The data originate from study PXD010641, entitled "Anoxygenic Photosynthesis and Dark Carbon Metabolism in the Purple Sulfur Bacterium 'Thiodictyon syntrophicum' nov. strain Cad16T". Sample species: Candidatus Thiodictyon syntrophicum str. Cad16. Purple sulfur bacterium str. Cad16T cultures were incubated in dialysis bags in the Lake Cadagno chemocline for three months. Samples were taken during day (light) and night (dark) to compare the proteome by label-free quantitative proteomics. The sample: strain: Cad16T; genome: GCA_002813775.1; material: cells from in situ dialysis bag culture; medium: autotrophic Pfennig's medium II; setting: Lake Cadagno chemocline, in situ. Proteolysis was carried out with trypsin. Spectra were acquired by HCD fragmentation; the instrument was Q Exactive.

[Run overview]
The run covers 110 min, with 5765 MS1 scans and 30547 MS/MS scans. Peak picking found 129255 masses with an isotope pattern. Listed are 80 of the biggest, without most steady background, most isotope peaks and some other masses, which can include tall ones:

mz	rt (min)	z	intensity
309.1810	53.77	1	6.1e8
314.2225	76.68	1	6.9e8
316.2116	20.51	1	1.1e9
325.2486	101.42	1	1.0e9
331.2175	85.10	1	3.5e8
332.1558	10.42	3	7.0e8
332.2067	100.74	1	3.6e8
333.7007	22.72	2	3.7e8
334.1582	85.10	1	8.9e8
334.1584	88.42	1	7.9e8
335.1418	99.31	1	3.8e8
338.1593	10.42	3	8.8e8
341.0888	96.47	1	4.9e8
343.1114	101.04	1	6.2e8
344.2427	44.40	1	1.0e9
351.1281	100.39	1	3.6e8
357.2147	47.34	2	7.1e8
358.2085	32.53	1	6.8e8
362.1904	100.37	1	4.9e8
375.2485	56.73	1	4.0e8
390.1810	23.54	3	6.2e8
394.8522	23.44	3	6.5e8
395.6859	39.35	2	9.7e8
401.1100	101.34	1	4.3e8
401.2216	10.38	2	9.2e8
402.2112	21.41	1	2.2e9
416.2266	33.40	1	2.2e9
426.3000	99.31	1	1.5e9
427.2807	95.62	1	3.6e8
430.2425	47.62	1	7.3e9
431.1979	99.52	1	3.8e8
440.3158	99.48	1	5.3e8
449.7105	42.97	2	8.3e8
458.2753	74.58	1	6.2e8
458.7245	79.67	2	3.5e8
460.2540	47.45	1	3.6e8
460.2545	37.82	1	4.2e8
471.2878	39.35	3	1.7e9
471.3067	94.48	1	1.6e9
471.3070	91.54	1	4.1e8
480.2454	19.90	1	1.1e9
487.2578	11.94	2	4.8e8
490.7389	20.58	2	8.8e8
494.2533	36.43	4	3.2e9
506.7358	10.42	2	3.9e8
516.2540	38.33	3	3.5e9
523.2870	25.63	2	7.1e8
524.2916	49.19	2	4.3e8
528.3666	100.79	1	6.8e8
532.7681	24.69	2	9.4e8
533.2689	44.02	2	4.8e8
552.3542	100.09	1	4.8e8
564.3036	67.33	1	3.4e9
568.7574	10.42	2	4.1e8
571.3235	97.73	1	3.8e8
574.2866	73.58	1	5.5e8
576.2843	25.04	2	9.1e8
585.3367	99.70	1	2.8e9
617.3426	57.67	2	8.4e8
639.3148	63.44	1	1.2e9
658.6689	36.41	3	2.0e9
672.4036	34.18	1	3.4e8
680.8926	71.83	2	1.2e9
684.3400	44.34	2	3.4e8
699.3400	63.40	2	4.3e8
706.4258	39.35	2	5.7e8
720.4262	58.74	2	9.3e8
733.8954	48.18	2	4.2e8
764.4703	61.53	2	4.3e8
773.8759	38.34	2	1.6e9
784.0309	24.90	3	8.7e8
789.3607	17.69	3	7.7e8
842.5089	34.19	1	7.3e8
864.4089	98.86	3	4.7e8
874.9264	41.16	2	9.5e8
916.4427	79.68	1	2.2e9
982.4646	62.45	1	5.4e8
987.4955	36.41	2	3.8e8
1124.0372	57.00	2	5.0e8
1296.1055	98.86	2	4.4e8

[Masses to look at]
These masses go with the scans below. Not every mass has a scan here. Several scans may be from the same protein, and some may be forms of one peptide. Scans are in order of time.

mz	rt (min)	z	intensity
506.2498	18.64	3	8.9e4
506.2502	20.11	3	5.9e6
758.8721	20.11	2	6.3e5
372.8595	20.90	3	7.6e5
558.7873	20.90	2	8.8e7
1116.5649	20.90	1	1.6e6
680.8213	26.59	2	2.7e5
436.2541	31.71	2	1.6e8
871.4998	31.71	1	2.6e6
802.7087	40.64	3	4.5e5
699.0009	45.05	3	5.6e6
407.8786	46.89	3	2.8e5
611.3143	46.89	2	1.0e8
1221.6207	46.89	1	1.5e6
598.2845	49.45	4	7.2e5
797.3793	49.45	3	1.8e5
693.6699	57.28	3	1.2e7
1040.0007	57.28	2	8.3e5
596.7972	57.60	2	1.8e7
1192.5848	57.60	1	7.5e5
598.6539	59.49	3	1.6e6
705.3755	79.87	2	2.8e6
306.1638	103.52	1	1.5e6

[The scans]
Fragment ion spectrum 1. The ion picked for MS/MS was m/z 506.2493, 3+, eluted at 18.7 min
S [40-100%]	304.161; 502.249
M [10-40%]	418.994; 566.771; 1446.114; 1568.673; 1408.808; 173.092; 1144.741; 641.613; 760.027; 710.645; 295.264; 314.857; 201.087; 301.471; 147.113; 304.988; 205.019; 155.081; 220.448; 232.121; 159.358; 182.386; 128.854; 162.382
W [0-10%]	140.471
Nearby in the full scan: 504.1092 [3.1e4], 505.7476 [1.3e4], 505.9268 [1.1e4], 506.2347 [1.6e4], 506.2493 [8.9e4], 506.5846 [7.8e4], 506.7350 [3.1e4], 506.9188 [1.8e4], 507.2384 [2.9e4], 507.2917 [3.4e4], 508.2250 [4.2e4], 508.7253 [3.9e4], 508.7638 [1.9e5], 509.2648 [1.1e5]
Peptide matches: {"EALAESAAQARDER": "90%"}
Source protein: Uncharacterized protein (THSYN_18700, A0A2K8UB13, Candidatus Thiodictyon)
Assignments:
| m/z | ion |
|---|---|
| 304.161 | y2 |
| 502.249 | y9++ |
| 566.771 | y10++ |
| 201.087 | b2 |
| 173.092 | a2 |

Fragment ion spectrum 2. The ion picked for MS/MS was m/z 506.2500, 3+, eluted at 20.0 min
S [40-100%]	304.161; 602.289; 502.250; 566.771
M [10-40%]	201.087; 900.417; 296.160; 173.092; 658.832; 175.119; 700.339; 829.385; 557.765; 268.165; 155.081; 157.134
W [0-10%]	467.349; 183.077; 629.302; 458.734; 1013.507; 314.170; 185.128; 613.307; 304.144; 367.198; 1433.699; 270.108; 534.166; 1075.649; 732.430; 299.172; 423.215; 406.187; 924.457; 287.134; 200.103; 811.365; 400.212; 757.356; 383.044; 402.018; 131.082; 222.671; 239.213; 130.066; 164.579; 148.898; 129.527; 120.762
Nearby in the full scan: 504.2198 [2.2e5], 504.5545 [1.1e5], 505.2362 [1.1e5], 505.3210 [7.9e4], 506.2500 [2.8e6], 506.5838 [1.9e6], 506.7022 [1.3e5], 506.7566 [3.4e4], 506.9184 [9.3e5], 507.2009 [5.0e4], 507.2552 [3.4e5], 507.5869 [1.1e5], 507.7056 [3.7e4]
The same precursor as scan 1. Recurring here: scan 1's b2, y2, y9++ and y10++.
Peptide matches: {"EALAESAAQARDER": "99%"}
Source protein: Uncharacterized protein (THSYN_18700, A0A2K8UB13, Candidatus Thiodictyon)
Assignments:
| m/z | ion |
|---|---|
| 175.119 | y1 |
| 304.161 | y2 |
| 423.215 | y7++ |
| 458.734 | y8++ |
| 502.250 | y9++ |
| 566.771 | y10++ |
| 602.289 | y11++ |
| 658.832 | y12++ |
| 201.087 | b2 |
| 314.170 | b3 |
| 287.134 | y2-NH3 |
| 629.302 | y5-NH3 |
| 757.356 | y6-NH3 |
| 557.765 | y10-H2O++ |
| 183.077 | b2-H2O |
| 296.160 | b3-H2O |
| 367.198 | b4-H2O |
| 173.092 | a2 |
| 157.134 | internal-AL-CO |
| 185.128 | internal-AL |
| 200.103 | internal-AQ |

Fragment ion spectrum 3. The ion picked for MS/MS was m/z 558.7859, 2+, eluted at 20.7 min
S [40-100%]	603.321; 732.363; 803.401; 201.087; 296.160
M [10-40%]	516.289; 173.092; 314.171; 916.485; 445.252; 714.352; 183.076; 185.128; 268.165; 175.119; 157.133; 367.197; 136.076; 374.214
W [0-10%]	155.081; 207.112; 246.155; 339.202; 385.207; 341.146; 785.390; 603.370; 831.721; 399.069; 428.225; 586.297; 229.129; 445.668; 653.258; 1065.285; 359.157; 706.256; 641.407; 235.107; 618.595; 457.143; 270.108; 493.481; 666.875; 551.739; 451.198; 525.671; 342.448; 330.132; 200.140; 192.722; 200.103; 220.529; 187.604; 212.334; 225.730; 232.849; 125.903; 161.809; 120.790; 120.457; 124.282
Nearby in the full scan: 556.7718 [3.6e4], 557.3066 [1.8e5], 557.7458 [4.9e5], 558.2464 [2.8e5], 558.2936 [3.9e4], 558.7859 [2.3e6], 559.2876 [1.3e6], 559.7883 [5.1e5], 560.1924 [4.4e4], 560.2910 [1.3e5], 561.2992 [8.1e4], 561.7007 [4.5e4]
Against scan 2, this peptide measures about 400.17 Da lighter. Shared peaks include that scan's b2, b3 and y1.
Peptide matches: {"EALAESAAQAR": "99%"}
Source protein: Uncharacterized protein (THSYN_18700, A0A2K8UB13, Candidatus Thiodictyon)
Assignments:
| m/z | ion |
|---|---|
| 175.119 | y1 |
| 246.155 | y2 |
| 374.214 | y3 |
| 445.252 | y4 |
| 516.289 | y5 |
| 603.321 | y6 |
| 732.363 | y7 |
| 803.401 | y8 |
| 916.485 | y9 |
| 201.087 | b2 |
| 314.171 | b3 |
| 385.207 | b4 |
| 229.129 | y2-NH3 |
| 428.225 | y4-NH3 |
| 586.297 | y6-NH3 |
| 714.352 | y7-H2O |
| 785.390 | y8-H2O |
| 183.076 | b2-H2O |
| 296.160 | b3-H2O |
| 367.197 | b4-H2O |
| 173.092 | a2 |
| 157.133 | internal-AL-CO |
| 185.128 | internal-AL |
| 200.103 | internal-AQ |
| 359.157 | internal-AESA |

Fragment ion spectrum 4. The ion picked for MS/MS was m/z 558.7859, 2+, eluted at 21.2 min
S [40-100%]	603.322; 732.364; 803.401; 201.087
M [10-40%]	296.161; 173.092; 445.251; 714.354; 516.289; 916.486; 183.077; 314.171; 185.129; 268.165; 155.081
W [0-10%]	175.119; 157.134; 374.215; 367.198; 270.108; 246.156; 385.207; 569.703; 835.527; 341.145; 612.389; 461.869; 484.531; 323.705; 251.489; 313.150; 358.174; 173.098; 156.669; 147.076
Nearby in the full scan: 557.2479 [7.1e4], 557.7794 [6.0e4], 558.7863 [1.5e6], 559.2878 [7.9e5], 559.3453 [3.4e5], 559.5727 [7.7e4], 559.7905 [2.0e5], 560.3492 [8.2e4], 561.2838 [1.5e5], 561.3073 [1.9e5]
Same precursor as scan 3. Recurring here: scan 3's y2, y3, y4, y5, y6, y7, y8 and y9.
Peptide matches: {"EALAESAAQAR": "99%"}
Source protein: Uncharacterized protein (THSYN_18700, A0A2K8UB13, Candidatus Thiodictyon)
Assignments:
| m/z | ion |
|---|---|
| 175.119 | y1 |
| 246.156 | y2 |
| 374.215 | y3 |
| 445.251 | y4 |
| 516.289 | y5 |
| 603.322 | y6 |
| 732.364 | y7 |
| 803.401 | y8 |
| 916.486 | y9 |
| 201.087 | b2 |
| 314.171 | b3 |
| 385.207 | b4 |
| 714.354 | y7-H2O |
| 358.174 | y7-NH3++ |
| 183.077 | b2-H2O |
| 296.161 | b3-H2O |
| 367.198 | b4-H2O |
| 173.092 | a2 |
| 157.134 | internal-AL-CO |
| 185.129 | internal-AL |

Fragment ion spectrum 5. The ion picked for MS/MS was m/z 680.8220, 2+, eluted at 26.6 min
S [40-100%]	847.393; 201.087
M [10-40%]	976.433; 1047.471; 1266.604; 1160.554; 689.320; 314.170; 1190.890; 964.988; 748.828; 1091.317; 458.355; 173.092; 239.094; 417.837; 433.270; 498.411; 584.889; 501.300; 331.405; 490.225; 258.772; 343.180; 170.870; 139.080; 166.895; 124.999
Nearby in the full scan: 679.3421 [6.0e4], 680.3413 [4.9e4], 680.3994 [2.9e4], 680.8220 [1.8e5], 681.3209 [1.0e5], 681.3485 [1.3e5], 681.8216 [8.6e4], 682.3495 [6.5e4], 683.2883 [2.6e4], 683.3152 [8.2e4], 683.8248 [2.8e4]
Against scan 3, the neutral mass is about 244.07 Da heavier. The peaks in common include that scan's b2 and b3. Shifted by that mass: that scan's y2 to 490.225 (y4 here), y4 to 689.320 (y6 here), y6 to 847.393 (y8 here), y7 to 976.433 (y9 here), y8 to 1047.471 (y10 here).
Peptide matches: {"EALAESAAQARDE": "99%"}
Source protein: Uncharacterized protein (THSYN_18700, A0A2K8UB13, Candidatus Thiodictyon)
Assignments:
| m/z | ion |
|---|---|
| 490.225 | y4 |
| 689.320 | y6 |
| 847.393 | y8 |
| 976.433 | y9 |
| 1047.471 | y10 |
| 1160.554 | y11 |
| 201.087 | b2 |
| 314.170 | b3 |
| 173.092 | a2 |

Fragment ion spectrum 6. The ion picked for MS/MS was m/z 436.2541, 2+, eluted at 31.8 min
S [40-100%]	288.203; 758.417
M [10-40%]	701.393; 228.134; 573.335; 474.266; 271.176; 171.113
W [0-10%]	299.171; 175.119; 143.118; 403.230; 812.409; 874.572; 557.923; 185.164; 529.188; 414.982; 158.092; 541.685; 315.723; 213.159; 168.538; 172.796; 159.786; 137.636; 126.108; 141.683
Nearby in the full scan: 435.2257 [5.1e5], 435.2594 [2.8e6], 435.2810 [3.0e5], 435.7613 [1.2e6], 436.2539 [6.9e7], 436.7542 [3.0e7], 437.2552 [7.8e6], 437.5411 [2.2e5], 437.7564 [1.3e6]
Peptide matches: {"LGGAVADIR": "99%"}
Source protein: Uncharacterized protein (THSYN_18700, A0A2K8UB13, Candidatus Thiodictyon)
Assignments:
| m/z | ion |
|---|---|
| 175.119 | y1 |
| 288.203 | y2 |
| 403.230 | y3 |
| 474.266 | y4 |
| 573.335 | y5 |
| 701.393 | y7 |
| 758.417 | y8 |
| 171.113 | b2 |
| 228.134 | b3 |
| 299.171 | b4 |
| 158.092 | y1-NH3 |
| 271.176 | y2-NH3 |
| 143.118 | a2 |

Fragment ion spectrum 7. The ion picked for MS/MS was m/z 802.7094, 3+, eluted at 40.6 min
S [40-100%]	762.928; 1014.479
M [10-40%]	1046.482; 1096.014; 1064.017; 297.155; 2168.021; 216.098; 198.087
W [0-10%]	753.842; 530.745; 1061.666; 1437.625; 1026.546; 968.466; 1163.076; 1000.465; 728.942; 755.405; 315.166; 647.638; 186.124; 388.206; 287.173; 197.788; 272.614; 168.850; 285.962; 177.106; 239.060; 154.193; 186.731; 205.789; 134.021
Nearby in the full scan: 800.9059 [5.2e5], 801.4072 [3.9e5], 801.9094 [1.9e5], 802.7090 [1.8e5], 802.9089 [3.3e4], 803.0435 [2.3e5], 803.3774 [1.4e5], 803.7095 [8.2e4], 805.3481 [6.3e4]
Peptide matches: {"NTVGTLQADFRAEHADM[+15.9949]AESAR": "60%"}
Source protein: Uncharacterized protein (THSYN_18700, A0A2K8UB13, Candidatus Thiodictyon), if the peptide is right
Assignments:
| m/z | ion |
|---|---|
| 753.842 | y13++ |
| 1046.482 | y19++ |
| 1096.014 | y20++ |
| 216.098 | b2 |
| 315.166 | b3 |
| 1014.479 | y19-CH4SO++ |
| 1064.017 | y20-CH4SO++ |
| 198.087 | b2-H2O |
| 297.155 | b3-H2O |
| 287.173 | a3 |

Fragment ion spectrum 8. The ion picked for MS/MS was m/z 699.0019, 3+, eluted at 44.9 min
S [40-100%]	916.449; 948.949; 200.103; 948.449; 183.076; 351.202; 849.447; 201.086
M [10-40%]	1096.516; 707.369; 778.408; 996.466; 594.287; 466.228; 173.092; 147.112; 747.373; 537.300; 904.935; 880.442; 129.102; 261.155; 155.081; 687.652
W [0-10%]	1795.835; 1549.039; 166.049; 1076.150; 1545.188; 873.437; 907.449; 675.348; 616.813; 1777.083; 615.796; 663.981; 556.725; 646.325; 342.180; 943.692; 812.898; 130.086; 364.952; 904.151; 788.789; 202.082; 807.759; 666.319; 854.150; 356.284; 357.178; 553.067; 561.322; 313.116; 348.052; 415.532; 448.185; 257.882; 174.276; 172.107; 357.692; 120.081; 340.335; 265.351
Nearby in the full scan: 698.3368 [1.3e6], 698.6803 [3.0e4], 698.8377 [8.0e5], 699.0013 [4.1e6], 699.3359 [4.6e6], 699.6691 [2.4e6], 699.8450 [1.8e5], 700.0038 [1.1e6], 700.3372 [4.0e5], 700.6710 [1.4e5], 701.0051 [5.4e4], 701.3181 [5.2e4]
Peptide matches: {"AQSNAQM[+15.9949]RDEVAALQDGFK": "99%"}
Source protein: Uncharacterized protein (THSYN_18700, A0A2K8UB13, Candidatus Thiodictyon)
Assignments:
| m/z | ion |
|---|---|
| 147.112 | y1 |
| 351.202 | y3 |
| 466.228 | y4 |
| 594.287 | y5 |
| 707.369 | y6 |
| 778.408 | y7 |
| 849.447 | y8 |
| 904.935 | y16++ |
| 948.449 | y17++ |
| 200.103 | b2 |
| 129.102 | y1-H2O |
| 130.086 | y1-NH3 |
| 916.449 | y17-CH4SO++ |
| 183.076 | b2-NH3 |
| 172.107 | a2 |
| 202.082 | internal-SN |
| 357.178 | internal-LQD |
| 448.185 | internal-QDGF |
| 120.081 | immonium F |
| 948.949 | y17++ M+1 |

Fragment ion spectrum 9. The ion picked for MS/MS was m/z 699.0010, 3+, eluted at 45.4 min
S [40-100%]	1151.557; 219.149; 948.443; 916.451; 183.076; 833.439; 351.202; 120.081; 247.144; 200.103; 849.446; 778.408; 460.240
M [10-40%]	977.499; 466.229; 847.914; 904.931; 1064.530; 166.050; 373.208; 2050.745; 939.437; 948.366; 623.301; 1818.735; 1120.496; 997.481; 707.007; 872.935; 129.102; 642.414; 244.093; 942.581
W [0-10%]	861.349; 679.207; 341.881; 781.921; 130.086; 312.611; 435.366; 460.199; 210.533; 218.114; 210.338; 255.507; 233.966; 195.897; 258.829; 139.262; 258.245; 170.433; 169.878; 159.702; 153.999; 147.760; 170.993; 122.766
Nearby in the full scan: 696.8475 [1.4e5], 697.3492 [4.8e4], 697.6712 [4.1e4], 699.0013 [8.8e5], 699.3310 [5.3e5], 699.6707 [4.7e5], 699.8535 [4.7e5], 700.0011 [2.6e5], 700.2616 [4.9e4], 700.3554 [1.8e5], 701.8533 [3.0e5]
The same precursor as scan 8. Shared peaks include scan 8's b2, y3, y4, y7, y8, y16++ and y17++.
Peptide matches: {"AQSNAQM[+15.9949]RDEVAALQDGFK": "90%"}
Source protein: Uncharacterized protein (THSYN_18700, A0A2K8UB13, Candidatus Thiodictyon)
Assignments:
| m/z | ion |
|---|---|
| 351.202 | y3 |
| 466.229 | y4 |
| 778.408 | y7 |
| 849.446 | y8 |
| 847.914 | y15++ |
| 904.931 | y16++ |
| 948.443 | y17++ |
| 200.103 | b2 |
| 129.102 | y1-H2O |
| 130.086 | y1-NH3 |
| 872.935 | y16-CH4SO++ |
| 916.451 | y17-CH4SO++ |
| 939.437 | y17-H2O++ |
| 183.076 | b2-NH3 |
| 120.081 | immonium F |

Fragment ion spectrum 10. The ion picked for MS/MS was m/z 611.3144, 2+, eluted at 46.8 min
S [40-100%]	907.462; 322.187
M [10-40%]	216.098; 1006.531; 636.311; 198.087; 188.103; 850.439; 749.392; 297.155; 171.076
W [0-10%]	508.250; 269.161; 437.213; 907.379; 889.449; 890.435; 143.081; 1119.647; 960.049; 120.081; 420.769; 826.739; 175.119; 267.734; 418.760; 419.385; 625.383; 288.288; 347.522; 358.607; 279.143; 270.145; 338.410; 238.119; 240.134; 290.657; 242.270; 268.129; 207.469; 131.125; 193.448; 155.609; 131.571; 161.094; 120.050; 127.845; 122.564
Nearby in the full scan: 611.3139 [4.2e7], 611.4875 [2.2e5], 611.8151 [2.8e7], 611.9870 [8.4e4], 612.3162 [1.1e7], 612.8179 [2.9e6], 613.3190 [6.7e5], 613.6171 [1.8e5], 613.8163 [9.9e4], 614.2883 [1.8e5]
Peptide matches: {"NTVGTLQADFR": "99%"}
Source protein: Uncharacterized protein (THSYN_18700, A0A2K8UB13, Candidatus Thiodictyon)
Assignments:
| m/z | ion |
|---|---|
| 175.119 | y1 |
| 322.187 | y2 |
| 437.213 | y3 |
| 508.250 | y4 |
| 636.311 | y5 |
| 749.392 | y6 |
| 850.439 | y7 |
| 907.462 | y8 |
| 1006.531 | y9 |
| 216.098 | b2 |
| 889.449 | y8-H2O |
| 890.435 | y8-NH3 |
| 198.087 | b2-H2O |
| 297.155 | b3-H2O |
| 188.103 | a2 |
| 120.081 | immonium F |

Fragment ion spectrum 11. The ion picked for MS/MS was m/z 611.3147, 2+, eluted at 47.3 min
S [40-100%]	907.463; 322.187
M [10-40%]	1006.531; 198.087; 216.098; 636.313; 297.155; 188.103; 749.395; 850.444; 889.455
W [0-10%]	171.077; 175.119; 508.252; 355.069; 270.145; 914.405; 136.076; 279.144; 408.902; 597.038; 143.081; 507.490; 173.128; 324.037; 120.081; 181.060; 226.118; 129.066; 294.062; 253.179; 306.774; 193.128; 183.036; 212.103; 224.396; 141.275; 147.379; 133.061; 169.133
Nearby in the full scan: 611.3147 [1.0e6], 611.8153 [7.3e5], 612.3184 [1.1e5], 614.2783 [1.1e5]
The same precursor as scan 10. Recurring here: scan 10's y1, y2, y4, y5, y6, y7, y8 and y9.
Peptide matches: {"NTVGTLQADFR": "99%"}
Source protein: Uncharacterized protein (THSYN_18700, A0A2K8UB13, Candidatus Thiodictyon)
Assignments:
| m/z | ion |
|---|---|
| 175.119 | y1 |
| 322.187 | y2 |
| 508.252 | y4 |
| 636.313 | y5 |
| 749.395 | y6 |
| 850.444 | y7 |
| 907.463 | y8 |
| 1006.531 | y9 |
| 216.098 | b2 |
| 889.455 | y8-H2O |
| 198.087 | b2-H2O |
| 297.155 | b3-H2O |
| 188.103 | a2 |
| 120.081 | immonium F |

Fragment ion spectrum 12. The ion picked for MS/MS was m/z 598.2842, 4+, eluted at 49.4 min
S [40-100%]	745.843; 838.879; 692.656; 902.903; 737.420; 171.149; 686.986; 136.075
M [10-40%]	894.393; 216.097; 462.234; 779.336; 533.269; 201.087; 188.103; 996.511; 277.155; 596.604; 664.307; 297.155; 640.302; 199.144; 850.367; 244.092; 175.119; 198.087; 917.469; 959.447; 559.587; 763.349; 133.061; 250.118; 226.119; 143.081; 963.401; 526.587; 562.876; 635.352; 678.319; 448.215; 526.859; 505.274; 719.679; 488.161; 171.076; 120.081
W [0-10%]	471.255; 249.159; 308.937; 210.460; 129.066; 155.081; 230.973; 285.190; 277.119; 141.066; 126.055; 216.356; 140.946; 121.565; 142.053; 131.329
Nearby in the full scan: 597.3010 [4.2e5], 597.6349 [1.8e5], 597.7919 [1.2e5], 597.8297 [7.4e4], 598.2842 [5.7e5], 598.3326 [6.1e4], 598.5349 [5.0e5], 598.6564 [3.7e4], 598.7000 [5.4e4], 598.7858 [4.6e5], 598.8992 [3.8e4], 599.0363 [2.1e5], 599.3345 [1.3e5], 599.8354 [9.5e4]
Peptide matches: {"NTVGTLQADFRAEHADMAESAR": "99%"}
Source protein: Uncharacterized protein (THSYN_18700, A0A2K8UB13, Candidatus Thiodictyon)
Assignments:
| m/z | ion |
|---|---|
| 175.119 | y1 |
| 462.234 | y4 |
| 533.269 | y5 |
| 664.307 | y6 |
| 779.336 | y7 |
| 850.367 | y8 |
| 745.843 | y13++ |
| 838.879 | y15++ |
| 559.587 | y15+++ |
| 902.903 | y16++ |
| 959.447 | y17++ |
| 692.656 | y19+++ |
| 216.097 | b2 |
| 894.393 | y16-NH3++ |
| 198.087 | b2-H2O |
| 297.155 | b3-H2O |
| 188.103 | a2 |
| 201.087 | internal-AE |
| 120.081 | immonium F |

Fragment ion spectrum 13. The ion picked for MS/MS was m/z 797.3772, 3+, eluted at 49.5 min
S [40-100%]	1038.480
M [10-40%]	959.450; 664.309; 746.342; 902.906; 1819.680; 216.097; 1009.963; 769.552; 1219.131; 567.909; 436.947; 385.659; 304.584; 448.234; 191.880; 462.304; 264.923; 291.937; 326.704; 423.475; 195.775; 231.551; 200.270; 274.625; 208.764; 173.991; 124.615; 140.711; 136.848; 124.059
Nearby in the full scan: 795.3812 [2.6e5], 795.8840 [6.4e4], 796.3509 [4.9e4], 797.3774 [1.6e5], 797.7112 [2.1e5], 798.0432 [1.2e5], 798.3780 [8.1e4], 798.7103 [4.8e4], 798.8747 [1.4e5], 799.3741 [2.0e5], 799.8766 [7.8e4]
Same neutral mass as scan 12, at another charge and at about the same time. The peaks in common include scan 12's b2, y6, y16++ and y17++.
Peptide matches: {"NTVGTLQADFRAEHADMAESAR": "90%"}
Source protein: Uncharacterized protein (THSYN_18700, A0A2K8UB13, Candidatus Thiodictyon)
Assignments:
| m/z | ion |
|---|---|
| 664.309 | y6 |
| 902.906 | y16++ |
| 959.450 | y17++ |
| 1009.963 | y18++ |
| 1038.480 | y19++ |
| 216.097 | b2 |

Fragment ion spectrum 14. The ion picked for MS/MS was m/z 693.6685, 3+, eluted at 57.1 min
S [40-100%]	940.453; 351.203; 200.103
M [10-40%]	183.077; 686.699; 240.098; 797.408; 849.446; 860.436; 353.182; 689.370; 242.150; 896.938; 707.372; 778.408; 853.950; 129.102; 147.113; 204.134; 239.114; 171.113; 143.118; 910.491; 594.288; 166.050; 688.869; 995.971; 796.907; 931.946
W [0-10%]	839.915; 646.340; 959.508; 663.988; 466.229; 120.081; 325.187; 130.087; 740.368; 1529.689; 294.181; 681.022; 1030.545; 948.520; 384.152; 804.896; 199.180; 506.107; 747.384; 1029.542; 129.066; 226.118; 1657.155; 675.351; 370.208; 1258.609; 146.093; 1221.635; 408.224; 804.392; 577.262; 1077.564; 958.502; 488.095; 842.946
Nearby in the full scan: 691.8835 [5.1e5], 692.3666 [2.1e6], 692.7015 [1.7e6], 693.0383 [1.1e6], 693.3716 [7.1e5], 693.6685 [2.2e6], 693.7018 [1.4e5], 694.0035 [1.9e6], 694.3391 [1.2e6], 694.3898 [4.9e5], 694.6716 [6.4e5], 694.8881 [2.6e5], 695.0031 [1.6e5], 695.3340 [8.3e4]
Relative to scan 9, the neutral mass is about 16.00 Da lighter. Recurring here: scan 9's b2, y3, y4, y7 and y8. Shifted by that mass, divided by the ion's charge: that scan's y15++ to 839.915, y16++ to 896.938, y17++ to 940.453.
Peptide matches: {"AQSNAQMRDEVAALQDGFK": "99%"}
Source protein: Uncharacterized protein (THSYN_18700, A0A2K8UB13, Candidatus Thiodictyon)
Assignments:
| m/z | ion |
|---|---|
| 147.113 | y1 |
| 294.181 | y2 |
| 351.203 | y3 |
| 466.229 | y4 |
| 594.288 | y5 |
| 707.372 | y6 |
| 778.408 | y7 |
| 849.446 | y8 |
| 948.520 | y9 |
| 1077.564 | y10 |
| 740.368 | y13++ |
| 804.392 | y14++ |
| 839.915 | y15++ |
| 896.938 | y16++ |
| 940.453 | y17++ |
| 200.103 | b2 |
| 129.102 | y1-H2O |
| 130.087 | y1-NH3 |
| 577.262 | y5-NH3 |
| 931.946 | y17-NH3++ |
| 995.971 | y18-NH3++ |
| 183.077 | b2-NH3 |
| 384.152 | b4-NH3 |
| 143.118 | internal-VA-CO |
| 171.113 | internal-VA |
| 242.150 | internal-LQ |
| 120.081 | immonium F |
| 804.896 | y14++ M+1 |

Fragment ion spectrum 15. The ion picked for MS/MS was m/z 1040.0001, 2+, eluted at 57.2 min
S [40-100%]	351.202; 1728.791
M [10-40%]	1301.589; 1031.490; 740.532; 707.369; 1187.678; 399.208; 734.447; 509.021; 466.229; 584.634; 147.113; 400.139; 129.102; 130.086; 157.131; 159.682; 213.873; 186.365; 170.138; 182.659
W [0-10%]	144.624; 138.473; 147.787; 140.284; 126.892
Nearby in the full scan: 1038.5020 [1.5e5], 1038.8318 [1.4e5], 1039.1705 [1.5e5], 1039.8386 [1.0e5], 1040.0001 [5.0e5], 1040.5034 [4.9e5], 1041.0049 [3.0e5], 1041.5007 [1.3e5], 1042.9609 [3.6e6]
Same neutral mass as scan 14, in a different charge state and at about the same time. The peaks in common include that scan's y1, y3, y4 and y6.
Peptide matches: {"AQSNAQMRDEVAALQDGFK": "90%"}
Source protein: Uncharacterized protein (THSYN_18700, A0A2K8UB13, Candidatus Thiodictyon)
Assignments:
| m/z | ion |
|---|---|
| 147.113 | y1 |
| 351.202 | y3 |
| 466.229 | y4 |
| 707.369 | y6 |
| 1301.589 | b12 |
| 1728.791 | b16 |
| 129.102 | y1-H2O |
| 130.086 | y1-NH3 |
| 1031.490 | precursor-NH3++ |

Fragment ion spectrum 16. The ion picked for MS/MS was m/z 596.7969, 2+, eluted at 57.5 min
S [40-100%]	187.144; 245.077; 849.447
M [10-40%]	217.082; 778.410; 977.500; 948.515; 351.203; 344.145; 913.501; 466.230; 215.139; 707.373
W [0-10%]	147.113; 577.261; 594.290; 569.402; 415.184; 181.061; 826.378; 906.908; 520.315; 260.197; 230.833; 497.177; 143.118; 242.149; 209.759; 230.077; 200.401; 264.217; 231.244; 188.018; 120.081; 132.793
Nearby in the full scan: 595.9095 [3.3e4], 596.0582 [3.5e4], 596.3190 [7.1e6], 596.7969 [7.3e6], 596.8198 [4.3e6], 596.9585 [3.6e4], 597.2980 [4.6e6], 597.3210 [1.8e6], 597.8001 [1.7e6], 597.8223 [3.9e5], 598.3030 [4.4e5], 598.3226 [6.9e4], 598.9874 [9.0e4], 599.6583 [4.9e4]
Against scan 14, the neutral mass is about 886.40 Da lighter. Recurring here: scan 14's y1, y3, y4, y5, y6, y7, y8 and y9.
Peptide matches: {"DEVAALQDGFK": "99%"}
Source protein: Uncharacterized protein (THSYN_18700, A0A2K8UB13, Candidatus Thiodictyon)
Assignments:
| m/z | ion |
|---|---|
| 147.113 | y1 |
| 351.203 | y3 |
| 466.230 | y4 |
| 594.290 | y5 |
| 707.373 | y6 |
| 778.410 | y7 |
| 849.447 | y8 |
| 948.515 | y9 |
| 245.077 | b2 |
| 344.145 | b3 |
| 415.184 | b4 |
| 577.261 | y5-NH3 |
| 217.082 | a2 |
| 242.149 | internal-LQ |
| 120.081 | immonium F |

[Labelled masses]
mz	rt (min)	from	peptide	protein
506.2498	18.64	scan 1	EALAESAAQARDER	Uncharacterized protein (A0A2K8UB13)
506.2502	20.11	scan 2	EALAESAAQARDER	Uncharacterized protein (A0A2K8UB13)
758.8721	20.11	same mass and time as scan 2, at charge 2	EALAESAAQARDER	Uncharacterized protein (A0A2K8UB13)
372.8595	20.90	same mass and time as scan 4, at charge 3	EALAESAAQAR	Uncharacterized protein (A0A2K8UB13)
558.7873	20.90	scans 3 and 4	EALAESAAQAR	Uncharacterized protein (A0A2K8UB13)
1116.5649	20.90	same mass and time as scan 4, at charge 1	EALAESAAQAR	Uncharacterized protein (A0A2K8UB13)
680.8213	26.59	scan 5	EALAESAAQARDE	Uncharacterized protein (A0A2K8UB13)
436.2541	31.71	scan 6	LGGAVADIR	Uncharacterized protein (A0A2K8UB13)
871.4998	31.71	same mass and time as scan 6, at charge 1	LGGAVADIR	Uncharacterized protein (A0A2K8UB13)
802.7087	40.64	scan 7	NTVGTLQADFRAEHADM[+15.9949]AESAR (uncertain)	Uncharacterized protein (A0A2K8UB13), if the peptide is right
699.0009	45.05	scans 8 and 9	AQSNAQM[+15.9949]RDEVAALQDGFK	Uncharacterized protein (A0A2K8UB13)
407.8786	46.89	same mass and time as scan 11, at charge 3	NTVGTLQADFR	Uncharacterized protein (A0A2K8UB13)
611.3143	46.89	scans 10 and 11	NTVGTLQADFR	Uncharacterized protein (A0A2K8UB13)
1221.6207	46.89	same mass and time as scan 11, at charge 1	NTVGTLQADFR	Uncharacterized protein (A0A2K8UB13)
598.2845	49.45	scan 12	NTVGTLQADFRAEHADMAESAR	Uncharacterized protein (A0A2K8UB13)
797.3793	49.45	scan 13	NTVGTLQADFRAEHADMAESAR	Uncharacterized protein (A0A2K8UB13)
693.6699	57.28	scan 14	AQSNAQMRDEVAALQDGFK	Uncharacterized protein (A0A2K8UB13)
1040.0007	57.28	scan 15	AQSNAQMRDEVAALQDGFK	Uncharacterized protein (A0A2K8UB13)
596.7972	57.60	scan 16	DEVAALQDGFK	Uncharacterized protein (A0A2K8UB13)
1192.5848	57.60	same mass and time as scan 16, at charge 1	DEVAALQDGFK	Uncharacterized protein (A0A2K8UB13)
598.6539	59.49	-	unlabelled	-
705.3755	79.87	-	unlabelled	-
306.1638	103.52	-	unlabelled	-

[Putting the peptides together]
- Scans 1, 2, 3, 4, 5, 6, 8, 9, 10, 11, 12, 13, 14, 15 and 16: 8 peptides of Uncharacterized protein (THSYN_18700, A0A2K8UB13, Candidatus Thiodictyon). These scans cover residues 46-67, 77-85 and 97-129 of its 256 residues. Scan 7 may belong here too.